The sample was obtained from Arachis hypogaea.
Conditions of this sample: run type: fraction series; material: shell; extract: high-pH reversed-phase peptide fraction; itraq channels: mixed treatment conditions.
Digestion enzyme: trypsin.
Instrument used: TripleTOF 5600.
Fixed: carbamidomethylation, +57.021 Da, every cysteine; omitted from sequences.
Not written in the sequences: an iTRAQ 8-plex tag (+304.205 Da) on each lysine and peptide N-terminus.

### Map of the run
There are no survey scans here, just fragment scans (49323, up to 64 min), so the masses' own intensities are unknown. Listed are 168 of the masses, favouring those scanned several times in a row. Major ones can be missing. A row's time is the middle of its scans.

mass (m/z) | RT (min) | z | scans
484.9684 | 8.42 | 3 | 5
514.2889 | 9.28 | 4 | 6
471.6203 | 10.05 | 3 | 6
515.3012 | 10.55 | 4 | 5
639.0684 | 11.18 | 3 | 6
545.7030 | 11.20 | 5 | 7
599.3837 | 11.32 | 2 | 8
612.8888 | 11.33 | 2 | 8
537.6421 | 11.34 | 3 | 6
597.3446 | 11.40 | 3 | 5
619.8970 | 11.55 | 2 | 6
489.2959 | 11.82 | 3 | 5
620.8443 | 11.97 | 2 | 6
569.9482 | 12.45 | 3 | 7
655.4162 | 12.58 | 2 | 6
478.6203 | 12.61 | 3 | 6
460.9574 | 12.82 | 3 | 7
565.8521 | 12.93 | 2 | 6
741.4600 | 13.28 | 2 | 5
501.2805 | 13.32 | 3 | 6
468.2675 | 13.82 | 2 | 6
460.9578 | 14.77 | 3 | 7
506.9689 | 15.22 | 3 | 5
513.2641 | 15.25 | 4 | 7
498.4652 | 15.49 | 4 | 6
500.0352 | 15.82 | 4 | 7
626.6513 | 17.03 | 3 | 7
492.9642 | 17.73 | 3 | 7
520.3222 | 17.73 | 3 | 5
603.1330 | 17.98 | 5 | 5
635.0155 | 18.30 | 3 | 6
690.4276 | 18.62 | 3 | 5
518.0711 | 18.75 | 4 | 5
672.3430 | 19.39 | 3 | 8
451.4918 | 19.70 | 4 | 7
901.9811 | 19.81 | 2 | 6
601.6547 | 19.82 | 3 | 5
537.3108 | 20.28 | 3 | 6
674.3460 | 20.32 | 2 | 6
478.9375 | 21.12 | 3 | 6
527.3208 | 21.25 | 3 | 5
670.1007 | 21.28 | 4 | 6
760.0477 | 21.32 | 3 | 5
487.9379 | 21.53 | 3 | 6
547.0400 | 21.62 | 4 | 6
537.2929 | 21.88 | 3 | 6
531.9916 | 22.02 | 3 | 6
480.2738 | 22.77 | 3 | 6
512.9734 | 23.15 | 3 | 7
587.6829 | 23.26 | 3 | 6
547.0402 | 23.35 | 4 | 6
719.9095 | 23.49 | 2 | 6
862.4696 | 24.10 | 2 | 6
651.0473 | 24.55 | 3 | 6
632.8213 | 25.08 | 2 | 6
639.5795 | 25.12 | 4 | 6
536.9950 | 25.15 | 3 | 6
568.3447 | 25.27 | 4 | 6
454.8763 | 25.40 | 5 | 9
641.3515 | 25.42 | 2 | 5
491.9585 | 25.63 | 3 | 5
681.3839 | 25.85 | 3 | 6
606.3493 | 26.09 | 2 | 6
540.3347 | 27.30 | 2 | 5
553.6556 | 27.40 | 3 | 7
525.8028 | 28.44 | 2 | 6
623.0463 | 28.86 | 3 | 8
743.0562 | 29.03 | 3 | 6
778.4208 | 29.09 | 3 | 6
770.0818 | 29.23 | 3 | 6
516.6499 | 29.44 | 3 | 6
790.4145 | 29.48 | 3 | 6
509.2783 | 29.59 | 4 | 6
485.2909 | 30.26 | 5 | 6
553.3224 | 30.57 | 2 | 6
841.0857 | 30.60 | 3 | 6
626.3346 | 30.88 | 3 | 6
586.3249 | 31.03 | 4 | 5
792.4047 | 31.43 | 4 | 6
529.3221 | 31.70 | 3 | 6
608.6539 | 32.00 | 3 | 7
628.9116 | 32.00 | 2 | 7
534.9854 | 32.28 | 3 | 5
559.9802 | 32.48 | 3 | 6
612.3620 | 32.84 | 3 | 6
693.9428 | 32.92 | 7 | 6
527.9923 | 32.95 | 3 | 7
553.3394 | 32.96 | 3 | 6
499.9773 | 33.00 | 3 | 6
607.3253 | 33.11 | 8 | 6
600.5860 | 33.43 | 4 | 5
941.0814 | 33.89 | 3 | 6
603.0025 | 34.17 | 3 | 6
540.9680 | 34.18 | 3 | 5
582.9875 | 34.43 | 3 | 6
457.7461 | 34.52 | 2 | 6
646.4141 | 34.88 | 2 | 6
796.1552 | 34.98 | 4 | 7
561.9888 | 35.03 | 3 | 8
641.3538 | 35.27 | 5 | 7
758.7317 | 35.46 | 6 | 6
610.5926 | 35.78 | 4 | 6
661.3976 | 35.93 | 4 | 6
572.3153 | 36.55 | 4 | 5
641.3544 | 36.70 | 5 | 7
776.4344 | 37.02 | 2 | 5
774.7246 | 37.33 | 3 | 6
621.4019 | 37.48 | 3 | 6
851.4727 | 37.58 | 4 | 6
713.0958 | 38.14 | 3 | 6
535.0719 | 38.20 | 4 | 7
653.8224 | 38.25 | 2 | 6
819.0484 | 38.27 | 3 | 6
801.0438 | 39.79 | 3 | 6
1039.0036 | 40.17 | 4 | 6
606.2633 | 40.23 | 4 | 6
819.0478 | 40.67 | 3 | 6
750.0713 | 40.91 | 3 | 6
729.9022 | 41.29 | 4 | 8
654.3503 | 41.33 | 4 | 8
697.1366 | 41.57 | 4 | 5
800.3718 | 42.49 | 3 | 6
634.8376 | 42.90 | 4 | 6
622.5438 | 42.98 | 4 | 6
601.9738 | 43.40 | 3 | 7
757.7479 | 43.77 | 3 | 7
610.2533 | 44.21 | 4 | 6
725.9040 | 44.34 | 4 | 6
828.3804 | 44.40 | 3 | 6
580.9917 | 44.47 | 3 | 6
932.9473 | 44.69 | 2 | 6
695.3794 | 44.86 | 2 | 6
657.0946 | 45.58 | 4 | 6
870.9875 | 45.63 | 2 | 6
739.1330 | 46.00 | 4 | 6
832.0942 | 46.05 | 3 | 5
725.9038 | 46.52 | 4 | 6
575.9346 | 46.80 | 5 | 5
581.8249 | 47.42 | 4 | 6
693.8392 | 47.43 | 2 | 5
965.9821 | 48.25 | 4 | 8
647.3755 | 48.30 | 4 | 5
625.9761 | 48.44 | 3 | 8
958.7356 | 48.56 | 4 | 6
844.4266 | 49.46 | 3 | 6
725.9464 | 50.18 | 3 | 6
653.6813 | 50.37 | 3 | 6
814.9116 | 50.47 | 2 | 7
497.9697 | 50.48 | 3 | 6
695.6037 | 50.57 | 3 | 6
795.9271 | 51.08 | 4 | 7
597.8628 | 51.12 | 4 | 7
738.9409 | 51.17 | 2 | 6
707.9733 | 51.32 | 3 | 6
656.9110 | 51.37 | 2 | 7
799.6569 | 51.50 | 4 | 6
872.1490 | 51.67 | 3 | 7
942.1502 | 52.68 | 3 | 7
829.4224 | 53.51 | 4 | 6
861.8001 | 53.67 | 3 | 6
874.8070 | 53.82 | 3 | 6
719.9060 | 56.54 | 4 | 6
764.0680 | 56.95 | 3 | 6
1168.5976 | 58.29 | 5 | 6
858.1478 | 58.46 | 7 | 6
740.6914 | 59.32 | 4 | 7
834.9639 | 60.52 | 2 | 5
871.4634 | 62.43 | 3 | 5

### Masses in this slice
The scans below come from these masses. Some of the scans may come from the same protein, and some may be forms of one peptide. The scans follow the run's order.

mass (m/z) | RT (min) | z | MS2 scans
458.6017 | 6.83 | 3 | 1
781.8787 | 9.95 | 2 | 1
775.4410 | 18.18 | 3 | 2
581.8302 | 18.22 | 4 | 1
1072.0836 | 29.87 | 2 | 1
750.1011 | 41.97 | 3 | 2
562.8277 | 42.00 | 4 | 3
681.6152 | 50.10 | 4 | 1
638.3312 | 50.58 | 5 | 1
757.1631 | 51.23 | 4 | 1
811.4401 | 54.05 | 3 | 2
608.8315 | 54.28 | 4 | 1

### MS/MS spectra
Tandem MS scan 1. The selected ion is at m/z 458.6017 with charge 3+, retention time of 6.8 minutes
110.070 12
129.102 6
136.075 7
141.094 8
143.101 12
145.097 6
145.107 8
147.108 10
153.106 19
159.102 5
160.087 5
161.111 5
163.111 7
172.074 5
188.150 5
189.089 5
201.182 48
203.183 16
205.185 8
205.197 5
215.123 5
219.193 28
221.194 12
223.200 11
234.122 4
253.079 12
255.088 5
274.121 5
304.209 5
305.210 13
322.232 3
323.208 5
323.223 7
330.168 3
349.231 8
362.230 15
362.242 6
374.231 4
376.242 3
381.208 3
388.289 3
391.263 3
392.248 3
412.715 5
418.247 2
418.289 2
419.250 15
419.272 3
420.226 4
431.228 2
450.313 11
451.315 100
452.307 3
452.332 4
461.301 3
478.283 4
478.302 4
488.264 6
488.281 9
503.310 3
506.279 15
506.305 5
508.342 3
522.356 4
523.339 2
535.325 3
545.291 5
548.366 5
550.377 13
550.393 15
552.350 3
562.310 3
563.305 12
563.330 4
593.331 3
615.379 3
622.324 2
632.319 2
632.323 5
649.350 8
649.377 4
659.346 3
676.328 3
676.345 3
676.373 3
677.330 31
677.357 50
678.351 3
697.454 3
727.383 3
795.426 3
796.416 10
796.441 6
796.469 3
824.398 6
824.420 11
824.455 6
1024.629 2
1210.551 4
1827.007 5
Interpretation: GGSGNFVK
Match confidence: confident
From: 6-phosphogluconate dehydrogenase, decarboxylating (Ahy_A04g017421, A0A445DAZ1)
Peak annotations:
305.210	whole tag
349.231	y3++
362.230	b1+
391.263	a2+
419.250	b2+
451.315	y1+
478.283	y6++
488.281	b3-H2O+
506.279	b3+
545.291	b4-H2O+
550.393	y2+
563.305	b4+
659.346	b5-H2O+
677.357	b5+
697.454	y3+
824.420	b6+

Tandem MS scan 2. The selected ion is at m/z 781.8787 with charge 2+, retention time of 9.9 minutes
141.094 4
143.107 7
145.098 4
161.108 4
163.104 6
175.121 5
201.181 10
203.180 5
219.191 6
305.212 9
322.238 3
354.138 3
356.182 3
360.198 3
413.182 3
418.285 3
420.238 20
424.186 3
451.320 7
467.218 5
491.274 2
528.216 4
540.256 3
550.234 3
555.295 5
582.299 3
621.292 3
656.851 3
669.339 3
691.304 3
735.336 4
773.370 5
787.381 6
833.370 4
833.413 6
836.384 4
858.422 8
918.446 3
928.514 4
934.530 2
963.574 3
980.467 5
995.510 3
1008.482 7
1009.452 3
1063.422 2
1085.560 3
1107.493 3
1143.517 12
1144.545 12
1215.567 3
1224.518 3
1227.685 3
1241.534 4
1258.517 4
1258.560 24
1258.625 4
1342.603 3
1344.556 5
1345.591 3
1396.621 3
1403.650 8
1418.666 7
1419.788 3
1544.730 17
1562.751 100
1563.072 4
Interpretation: DYFGAHTYER
Match confidence: confident
From: 6-phosphogluconate dehydrogenase, decarboxylating (Ahy_A04g017421, A0A445DAZ1)
Peak annotations:
175.121	y1+
305.212	whole tag
420.238	b1+
467.218	y3+
621.292	b8-H2O++
773.370	prec-NH3++
787.381	b4+
858.422	b5+
980.467	y8+
1143.517	y9+
1562.751	prec+

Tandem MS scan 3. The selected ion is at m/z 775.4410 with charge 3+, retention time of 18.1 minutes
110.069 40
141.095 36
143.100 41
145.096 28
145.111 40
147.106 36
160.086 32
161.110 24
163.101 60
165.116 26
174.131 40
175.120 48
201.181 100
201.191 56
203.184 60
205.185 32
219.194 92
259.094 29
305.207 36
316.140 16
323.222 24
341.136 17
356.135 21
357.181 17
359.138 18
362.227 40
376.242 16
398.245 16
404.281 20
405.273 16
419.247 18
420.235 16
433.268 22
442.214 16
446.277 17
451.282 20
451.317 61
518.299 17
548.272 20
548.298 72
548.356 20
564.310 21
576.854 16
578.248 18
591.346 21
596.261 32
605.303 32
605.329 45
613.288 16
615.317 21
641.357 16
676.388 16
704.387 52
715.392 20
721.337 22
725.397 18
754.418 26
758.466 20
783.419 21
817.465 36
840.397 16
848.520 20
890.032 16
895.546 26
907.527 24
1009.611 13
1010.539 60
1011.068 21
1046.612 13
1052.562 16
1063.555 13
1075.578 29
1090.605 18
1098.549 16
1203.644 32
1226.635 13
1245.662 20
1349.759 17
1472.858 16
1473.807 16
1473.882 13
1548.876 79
Interpretation: GAN[Deamidated]GVIPEETRPAYLK
Match confidence: confident
From: glycerophosphodiester phosphodiesterase (Ahy_A01g000217, A0A445EJY1)
Peak annotations:
362.227	b1+
405.273	a2+
433.268	b2+
451.317	y1+
548.298	b3+
576.854	y7++
605.329	b4+
676.388	a5+
704.387	b5+
715.392	b11++
754.418	y10++
817.465	b6+
895.546	y5+

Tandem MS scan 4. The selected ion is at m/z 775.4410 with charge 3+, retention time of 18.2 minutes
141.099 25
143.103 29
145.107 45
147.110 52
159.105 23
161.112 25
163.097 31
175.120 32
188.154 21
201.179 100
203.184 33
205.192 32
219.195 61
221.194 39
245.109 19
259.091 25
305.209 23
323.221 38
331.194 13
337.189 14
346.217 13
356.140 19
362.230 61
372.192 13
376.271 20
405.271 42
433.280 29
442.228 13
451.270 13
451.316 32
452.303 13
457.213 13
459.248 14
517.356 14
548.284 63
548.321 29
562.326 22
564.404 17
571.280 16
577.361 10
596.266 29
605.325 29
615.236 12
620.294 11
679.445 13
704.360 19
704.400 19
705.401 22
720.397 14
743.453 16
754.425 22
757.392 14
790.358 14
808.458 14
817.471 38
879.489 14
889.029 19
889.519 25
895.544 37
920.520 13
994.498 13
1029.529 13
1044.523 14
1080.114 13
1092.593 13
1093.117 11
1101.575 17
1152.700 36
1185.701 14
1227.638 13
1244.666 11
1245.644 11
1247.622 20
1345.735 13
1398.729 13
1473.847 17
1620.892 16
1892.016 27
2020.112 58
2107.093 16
Same precursor as scan 3 and at about the same time. Shared peaks include that scan's b1+, b4+, b5+, b6+, y1+, y5+ and y10++.
Interpretation: GAN[Deamidated]GVIPEETRPAYLK
Match confidence: probable
From: glycerophosphodiester phosphodiesterase (Ahy_A01g000217, A0A445EJY1)
Peak annotations:
362.230	b1+
405.271	a2+
451.316	y1+
564.404	y2+
605.325	b4+
704.400	b5+
754.425	y10++
817.471	b6+
889.029	y13++
895.544	y5+
1152.700	y7+
1892.016	y14+

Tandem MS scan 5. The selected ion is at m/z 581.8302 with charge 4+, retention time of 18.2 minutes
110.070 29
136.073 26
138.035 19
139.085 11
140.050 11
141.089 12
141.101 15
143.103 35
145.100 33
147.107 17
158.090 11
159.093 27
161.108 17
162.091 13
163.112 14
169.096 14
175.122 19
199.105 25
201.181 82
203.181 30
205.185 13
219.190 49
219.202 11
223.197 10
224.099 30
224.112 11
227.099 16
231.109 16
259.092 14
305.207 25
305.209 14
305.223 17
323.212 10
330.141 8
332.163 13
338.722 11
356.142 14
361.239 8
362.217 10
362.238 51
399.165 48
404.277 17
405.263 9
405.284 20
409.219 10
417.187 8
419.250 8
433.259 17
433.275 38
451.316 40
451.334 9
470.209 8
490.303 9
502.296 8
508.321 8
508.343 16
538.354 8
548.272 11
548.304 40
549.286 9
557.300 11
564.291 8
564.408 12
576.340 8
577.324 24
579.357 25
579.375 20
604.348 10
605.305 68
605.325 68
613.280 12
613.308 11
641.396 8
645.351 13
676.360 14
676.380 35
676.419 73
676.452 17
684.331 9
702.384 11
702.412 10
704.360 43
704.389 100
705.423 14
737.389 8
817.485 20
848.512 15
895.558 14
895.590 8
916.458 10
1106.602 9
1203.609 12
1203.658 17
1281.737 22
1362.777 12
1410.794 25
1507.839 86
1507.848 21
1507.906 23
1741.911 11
Same neutral mass as scan 3, in a different charge state and at about the same time. Recurring here: that scan's b2+, b3+, b4+, b5+, y1+ and y5+.
Interpretation: GAN[Deamidated]GVIPEETRPAYLK
Match confidence: confident
From: glycerophosphodiester phosphodiesterase (Ahy_A01g000217, A0A445EJY1)
Peak annotations:
136.073	imm Y
332.163	internal PAY
362.238	b1+
405.284	a2+
433.275	b2+
451.316	y1+
548.304	b3+
564.408	y2+
577.324	prec-H2O++++
605.325	b4+
704.389	b5+
817.485	b6+
895.558	y5+
1281.737	y8+
1410.794	y9+
1507.839	y10+

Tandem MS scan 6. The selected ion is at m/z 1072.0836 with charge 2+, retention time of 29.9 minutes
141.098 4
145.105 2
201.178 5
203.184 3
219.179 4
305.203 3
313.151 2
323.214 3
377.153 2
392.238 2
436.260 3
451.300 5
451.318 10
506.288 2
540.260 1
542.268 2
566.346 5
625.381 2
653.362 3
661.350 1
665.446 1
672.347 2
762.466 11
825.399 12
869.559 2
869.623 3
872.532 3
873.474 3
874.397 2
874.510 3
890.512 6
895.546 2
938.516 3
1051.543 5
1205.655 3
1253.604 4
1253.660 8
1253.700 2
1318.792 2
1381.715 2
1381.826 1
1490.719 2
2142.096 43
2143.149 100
Interpretation: SGGFGDILSDQPVDK
Match confidence: confident
From: a variant or close relative of 6-phosphogluconate dehydrogenase, decarboxylating (Ahy_A04g017421, A0A445DAZ1)
Peak annotations:
392.238	b1+
451.318	y1+
506.288	b3+
566.346	y2+
653.362	b4+
762.466	y4+
825.399	b6+
890.512	y5+
1205.655	y8+
1381.715	b11+
2143.149	prec+

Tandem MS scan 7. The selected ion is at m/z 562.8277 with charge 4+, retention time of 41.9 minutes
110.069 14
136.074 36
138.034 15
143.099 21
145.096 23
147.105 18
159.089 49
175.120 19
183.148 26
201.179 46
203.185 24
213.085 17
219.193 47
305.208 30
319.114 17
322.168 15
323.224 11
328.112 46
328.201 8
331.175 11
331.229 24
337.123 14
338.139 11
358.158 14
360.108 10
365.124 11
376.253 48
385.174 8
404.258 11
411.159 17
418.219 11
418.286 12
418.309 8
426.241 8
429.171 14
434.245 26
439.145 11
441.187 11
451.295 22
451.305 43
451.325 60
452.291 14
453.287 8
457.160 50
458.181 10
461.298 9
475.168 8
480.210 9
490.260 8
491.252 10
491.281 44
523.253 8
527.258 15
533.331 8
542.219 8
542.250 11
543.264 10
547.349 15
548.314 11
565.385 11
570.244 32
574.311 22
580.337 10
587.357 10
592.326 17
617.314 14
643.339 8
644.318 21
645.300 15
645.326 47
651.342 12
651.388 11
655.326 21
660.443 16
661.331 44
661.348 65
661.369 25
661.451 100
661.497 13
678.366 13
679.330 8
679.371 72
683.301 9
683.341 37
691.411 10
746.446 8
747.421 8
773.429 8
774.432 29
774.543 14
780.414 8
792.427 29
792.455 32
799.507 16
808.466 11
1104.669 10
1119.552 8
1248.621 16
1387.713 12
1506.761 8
Interpretation: ADTSIPDDELLIPLK
Match confidence: confident
From: Selenoprotein O (Ahy_B09g099457, A0A444XUR1)
Peak annotations:
331.229	y3++
360.108	internal DDE
376.253	b1+
451.325	y1+
457.160	internal PDDE
491.281	b2+
565.385	y7++
570.244	internal PDDEL
574.311	b3-H2O+
592.326	b3+
661.348	b4-H2O+
661.451	y3+
774.432	b5-H2O+
774.543	y4+
792.427	b5+
1119.552	b8+

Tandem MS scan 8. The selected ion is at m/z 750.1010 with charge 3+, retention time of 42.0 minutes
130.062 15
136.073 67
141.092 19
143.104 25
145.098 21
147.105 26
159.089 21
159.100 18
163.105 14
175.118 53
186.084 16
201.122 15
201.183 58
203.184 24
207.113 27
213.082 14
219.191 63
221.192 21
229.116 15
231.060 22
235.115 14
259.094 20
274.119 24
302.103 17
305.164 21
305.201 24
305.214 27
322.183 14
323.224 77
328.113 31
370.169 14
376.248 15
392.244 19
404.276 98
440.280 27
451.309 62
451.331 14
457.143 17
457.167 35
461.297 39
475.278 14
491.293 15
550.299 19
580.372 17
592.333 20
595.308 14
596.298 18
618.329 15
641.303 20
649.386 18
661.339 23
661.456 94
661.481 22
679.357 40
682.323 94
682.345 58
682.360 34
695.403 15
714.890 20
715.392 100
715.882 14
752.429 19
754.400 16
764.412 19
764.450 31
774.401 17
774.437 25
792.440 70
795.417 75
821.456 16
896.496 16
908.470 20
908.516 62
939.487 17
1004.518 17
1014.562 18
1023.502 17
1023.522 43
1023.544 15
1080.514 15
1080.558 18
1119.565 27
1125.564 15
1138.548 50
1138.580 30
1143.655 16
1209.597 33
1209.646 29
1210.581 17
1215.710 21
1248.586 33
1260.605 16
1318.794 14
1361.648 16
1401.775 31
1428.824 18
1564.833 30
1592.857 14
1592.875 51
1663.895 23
The same neutral mass as scan 7, in a different charge state and at about the same time. Shared peaks include scan 7's b1+, b3+, b5+, b8+ and y3+.
Interpretation: ADTSIPDDELLIPLK
Match confidence: probable
From: Selenoprotein O (Ahy_B09g099457, A0A444XUR1)
Peak annotations:
305.214	whole tag
376.248	b1+
592.333	b3+
661.339	b4-H2O+
661.456	y3+
679.357	b4+
764.450	a5+
774.437	b5-H2O+
792.440	b5+
1004.518	b7+
1119.565	b8+
1248.586	b9+
1361.648	b10+
Likely also present: STGVDGSGDVEANLATMYR, charge 3, m/z 749.70; its peaks: y1+ 175.118, y5+ 641.303, b4+ 649.386, b5+ 764.412, b9+ 1080.514

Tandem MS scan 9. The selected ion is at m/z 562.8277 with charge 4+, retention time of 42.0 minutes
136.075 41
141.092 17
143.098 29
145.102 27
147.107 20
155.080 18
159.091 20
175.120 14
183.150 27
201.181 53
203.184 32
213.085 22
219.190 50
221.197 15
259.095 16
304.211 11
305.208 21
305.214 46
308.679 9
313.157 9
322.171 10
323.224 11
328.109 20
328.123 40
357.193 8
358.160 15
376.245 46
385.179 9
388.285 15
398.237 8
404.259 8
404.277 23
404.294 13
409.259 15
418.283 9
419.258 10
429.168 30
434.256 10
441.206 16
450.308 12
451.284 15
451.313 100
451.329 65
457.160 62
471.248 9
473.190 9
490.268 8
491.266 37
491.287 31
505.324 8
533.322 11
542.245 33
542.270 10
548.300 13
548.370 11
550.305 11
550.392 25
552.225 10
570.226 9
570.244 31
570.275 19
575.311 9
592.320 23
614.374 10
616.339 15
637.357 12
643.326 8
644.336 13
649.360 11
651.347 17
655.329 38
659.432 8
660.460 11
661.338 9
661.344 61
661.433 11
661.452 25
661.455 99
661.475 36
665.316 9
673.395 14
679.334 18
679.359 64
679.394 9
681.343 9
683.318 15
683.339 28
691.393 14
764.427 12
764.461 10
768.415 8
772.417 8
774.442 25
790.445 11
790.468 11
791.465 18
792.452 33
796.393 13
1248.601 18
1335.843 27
The same precursor as scan 7 and at about the same time. The peaks in common include scan 7's b1+, b3+, y1+ and y3+.
Interpretation: ADTSIPDDELLIPLK
Match confidence: confident
From: Selenoprotein O (Ahy_B09g099457, A0A444XUR1)
Peak annotations:
305.214	whole tag
358.160	internal DEL
376.245	b1+
451.313	y1+
471.248	internal DELL
473.190	internal DDEL
570.244	internal PDDEL
592.320	b3+
614.374	y8-NH3++
661.344	b4-H2O+
661.455	y3+
679.359	b4+
774.442	b5-H2O+
792.452	b5+
1248.601	b9+

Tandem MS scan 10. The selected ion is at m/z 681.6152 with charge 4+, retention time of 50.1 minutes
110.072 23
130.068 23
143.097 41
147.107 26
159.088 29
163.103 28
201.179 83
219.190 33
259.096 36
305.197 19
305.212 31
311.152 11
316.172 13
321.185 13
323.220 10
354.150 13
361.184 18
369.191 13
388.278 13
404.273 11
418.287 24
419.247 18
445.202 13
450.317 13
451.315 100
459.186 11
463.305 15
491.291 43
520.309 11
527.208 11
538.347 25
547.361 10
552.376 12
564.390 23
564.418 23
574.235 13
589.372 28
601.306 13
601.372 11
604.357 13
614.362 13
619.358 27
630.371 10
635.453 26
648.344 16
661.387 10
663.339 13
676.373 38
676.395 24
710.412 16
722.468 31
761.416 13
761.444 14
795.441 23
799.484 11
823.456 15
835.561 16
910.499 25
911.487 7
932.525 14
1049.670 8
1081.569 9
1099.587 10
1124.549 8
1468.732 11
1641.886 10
Interpretation: WQGFSGNMDTSGTTILSAIK as its M+1 isotope
Match confidence: likely
Other contenders: WQGFSGN[Deamidated]MDTSGTTILSAIK [unlikely]
The extra dalton could be deamidation or an isotope peak.
From: Beta-glucosidase (Ahy_B04g069840, A0A444ZDQ2)
Peak annotations (best match):
305.212	whole tag
418.287	y5++
451.315	y1+
463.305	a1+
491.291	b1+
619.358	b2+
676.373	b3+
722.468	y4+
795.441	a4+
823.456	b4+
835.561	y5+
1049.670	y7+
1641.886	y13+

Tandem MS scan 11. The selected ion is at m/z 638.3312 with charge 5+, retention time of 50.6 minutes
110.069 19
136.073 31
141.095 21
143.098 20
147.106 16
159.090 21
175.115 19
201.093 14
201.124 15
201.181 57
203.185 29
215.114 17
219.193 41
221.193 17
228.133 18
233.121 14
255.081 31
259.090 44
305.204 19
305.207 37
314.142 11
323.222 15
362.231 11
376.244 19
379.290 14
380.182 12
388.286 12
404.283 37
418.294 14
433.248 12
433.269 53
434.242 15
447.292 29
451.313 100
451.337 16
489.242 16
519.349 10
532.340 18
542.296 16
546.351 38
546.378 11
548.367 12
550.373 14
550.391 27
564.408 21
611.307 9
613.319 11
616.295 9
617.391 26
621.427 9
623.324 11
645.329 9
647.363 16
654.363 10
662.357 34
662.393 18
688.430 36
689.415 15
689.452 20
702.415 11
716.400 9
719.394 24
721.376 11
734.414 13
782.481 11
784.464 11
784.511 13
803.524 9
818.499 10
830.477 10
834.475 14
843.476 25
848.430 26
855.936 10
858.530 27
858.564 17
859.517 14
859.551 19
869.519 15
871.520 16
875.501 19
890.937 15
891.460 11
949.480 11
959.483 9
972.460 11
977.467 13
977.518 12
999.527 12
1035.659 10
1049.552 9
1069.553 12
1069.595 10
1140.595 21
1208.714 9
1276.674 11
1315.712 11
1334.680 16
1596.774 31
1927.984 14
Interpretation: QVDSNELGLFAIFDGHAGHNVPNYLR
Match confidence: confident
From: protein-serine/threonine phosphatase (Ahy_B08g092542, A0A444Y419)
Peak annotations:
110.069	imm H
136.073	imm Y
433.269	b1+
434.242	y3-NH3+
532.340	b2+
645.329	y5-NH3+
647.363	b3+
662.357	y5+
716.400	b4-H2O+
848.430	b5+
890.937	y16++
959.483	b6-H2O+
977.467	b6+
1049.552	y19++
1069.553	y9+
1140.595	y10+
1334.680	y12+
1596.774	y14+
1927.984	y17+

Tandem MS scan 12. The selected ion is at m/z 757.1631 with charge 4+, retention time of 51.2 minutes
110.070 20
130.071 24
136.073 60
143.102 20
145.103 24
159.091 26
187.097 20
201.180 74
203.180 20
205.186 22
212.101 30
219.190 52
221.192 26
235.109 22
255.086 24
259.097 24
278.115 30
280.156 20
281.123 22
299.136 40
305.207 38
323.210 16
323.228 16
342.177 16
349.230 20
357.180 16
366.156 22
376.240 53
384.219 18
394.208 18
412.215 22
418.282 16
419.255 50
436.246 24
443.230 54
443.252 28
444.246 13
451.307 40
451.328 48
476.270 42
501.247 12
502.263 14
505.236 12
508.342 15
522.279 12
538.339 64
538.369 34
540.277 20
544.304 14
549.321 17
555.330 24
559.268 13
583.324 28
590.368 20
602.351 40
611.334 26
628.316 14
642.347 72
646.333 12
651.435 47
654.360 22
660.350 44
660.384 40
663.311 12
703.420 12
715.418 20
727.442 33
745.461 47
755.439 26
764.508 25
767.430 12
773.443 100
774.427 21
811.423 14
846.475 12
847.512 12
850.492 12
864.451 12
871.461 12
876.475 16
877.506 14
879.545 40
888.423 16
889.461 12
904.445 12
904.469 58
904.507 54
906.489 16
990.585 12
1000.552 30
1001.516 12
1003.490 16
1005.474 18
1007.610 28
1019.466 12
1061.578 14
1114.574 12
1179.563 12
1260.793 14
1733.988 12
Interpretation: NGPSLMPGGSLQAYNNIQDILSK
Match confidence: probable
From: a variant or close relative of 6-phosphogluconate dehydrogenase, decarboxylating (Ahy_A04g017421, A0A445DAZ1)
Peak annotations:
212.101	internal PGG
299.136	internal PGGS
342.177	internal NNI
419.255	b1+
476.270	b2+
505.236	internal YNNI
540.277	internal PGGSLQ
555.330	b3-H2O+
642.347	b4-H2O+
651.435	y3+
660.350	b4+
755.439	b5-H2O+
764.508	y4+
773.443	b5+
879.545	y5+
904.469	b6+
990.585	y6-NH3+
1007.610	y6+
1061.578	y17++

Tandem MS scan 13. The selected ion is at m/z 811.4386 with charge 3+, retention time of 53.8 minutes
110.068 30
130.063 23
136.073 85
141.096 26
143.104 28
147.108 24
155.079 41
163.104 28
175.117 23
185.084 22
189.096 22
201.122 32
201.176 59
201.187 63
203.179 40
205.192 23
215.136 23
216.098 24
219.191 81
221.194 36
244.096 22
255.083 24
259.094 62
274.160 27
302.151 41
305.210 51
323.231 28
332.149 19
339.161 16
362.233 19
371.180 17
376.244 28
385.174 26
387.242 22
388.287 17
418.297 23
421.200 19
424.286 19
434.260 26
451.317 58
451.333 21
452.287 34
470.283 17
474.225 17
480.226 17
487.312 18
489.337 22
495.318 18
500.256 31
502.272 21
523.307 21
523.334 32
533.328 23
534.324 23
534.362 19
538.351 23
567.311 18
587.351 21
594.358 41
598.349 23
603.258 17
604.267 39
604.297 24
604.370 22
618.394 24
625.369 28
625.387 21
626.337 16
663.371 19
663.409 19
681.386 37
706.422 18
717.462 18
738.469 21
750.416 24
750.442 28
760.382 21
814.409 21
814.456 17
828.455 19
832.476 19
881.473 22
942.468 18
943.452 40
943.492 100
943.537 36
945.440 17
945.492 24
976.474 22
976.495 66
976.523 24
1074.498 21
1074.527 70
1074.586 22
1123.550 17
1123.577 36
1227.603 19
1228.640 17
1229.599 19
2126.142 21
Interpretation: AIEDGADFIETDILSSK
Match confidence: probable
From: glycerophosphodiester phosphodiesterase (Ahy_A01g000217, A0A445EJY1)
Peak annotations:
376.244	b1+
451.317	y1+
489.337	b2+
534.324	y7++
538.351	y2+
625.387	y3+
738.469	y4+
976.495	b7+
1123.550	b8+

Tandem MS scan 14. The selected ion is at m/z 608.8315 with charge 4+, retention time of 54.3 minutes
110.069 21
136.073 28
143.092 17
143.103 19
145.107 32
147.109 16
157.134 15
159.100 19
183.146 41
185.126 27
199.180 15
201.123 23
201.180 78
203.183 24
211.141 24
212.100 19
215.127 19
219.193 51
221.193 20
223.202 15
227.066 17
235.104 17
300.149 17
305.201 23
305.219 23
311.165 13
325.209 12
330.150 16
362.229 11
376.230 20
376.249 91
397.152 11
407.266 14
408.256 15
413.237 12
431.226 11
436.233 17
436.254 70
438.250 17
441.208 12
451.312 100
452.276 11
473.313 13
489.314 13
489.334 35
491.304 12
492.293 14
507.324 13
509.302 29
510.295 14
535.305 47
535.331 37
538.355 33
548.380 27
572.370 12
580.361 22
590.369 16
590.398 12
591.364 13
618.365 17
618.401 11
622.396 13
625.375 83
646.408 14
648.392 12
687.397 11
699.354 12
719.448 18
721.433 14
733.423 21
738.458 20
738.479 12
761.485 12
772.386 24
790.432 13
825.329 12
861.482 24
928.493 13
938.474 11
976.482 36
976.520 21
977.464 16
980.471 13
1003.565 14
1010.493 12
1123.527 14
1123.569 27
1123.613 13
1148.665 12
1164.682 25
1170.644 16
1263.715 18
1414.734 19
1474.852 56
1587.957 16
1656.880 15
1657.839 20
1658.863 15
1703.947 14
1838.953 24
Same neutral mass as scan 13, in a different charge state. Shared peaks include scan 13's b1+, b2+, b7+, b8+, y1+, y2+, y3+ and y4+.
Interpretation: AIEDGADFIETDILSSK
Match confidence: confident
From: glycerophosphodiester phosphodiesterase (Ahy_A01g000217, A0A445EJY1)
Peak annotations:
376.249	b1+
451.312	y1+
489.334	b2+
538.355	y2+
618.365	b3+
625.375	y3+
721.433	y4-NH3+
738.458	y4+
790.432	b5+
976.482	b7+
1123.569	b8+

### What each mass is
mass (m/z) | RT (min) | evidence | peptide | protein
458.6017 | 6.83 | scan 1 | GGSGNFVK | 6-phosphogluconate dehydrogenase, decarboxylating (A0A445DAZ1)
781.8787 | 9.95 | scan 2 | DYFGAHTYER | 6-phosphogluconate dehydrogenase, decarboxylating (A0A445DAZ1)
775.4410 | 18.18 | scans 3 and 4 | GAN[Deamidated]GVIPEETRPAYLK | glycerophosphodiester phosphodiesterase (A0A445EJY1)
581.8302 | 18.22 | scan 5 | GAN[Deamidated]GVIPEETRPAYLK | glycerophosphodiester phosphodiesterase (A0A445EJY1)
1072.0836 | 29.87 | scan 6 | SGGFGDILSDQPVDK | a variant or close relative of 6-phosphogluconate dehydrogenase, decarboxylating (A0A445DAZ1)
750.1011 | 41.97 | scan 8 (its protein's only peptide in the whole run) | ADTSIPDDELLIPLK | Selenoprotein O (A0A444XUR1) (rests on one peptide)
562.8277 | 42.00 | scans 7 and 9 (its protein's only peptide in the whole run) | ADTSIPDDELLIPLK | Selenoprotein O (A0A444XUR1) (rests on one peptide)
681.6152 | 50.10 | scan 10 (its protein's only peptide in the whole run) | WQGFSGNMDTSGTTILSAIK as its M+1 isotope (uncertain) | Beta-glucosidase (A0A444ZDQ2) (rests on one peptide)
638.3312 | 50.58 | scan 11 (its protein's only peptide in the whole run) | QVDSNELGLFAIFDGHAGHNVPNYLR | protein-serine/threonine phosphatase (A0A444Y419) (rests on one peptide)
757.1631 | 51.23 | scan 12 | NGPSLMPGGSLQAYNNIQDILSK | a variant or close relative of 6-phosphogluconate dehydrogenase, decarboxylating (A0A445DAZ1)
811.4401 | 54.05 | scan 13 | AIEDGADFIETDILSSK | glycerophosphodiester phosphodiesterase (A0A445EJY1)
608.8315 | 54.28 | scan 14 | AIEDGADFIETDILSSK | glycerophosphodiester phosphodiesterase (A0A445EJY1)

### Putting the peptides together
- Scans 1, 2, 6 and 12: 4 peptides of 6-phosphogluconate dehydrogenase, decarboxylating (Ahy_A04g017421, A0A445DAZ1) or of its close relatives.
- Scans 3, 4, 5, 13 and 14: 2 peptides of glycerophosphodiester phosphodiesterase (Ahy_A01g000217, A0A445EJY1). These scans cover residues 85-117 of its 422 residues.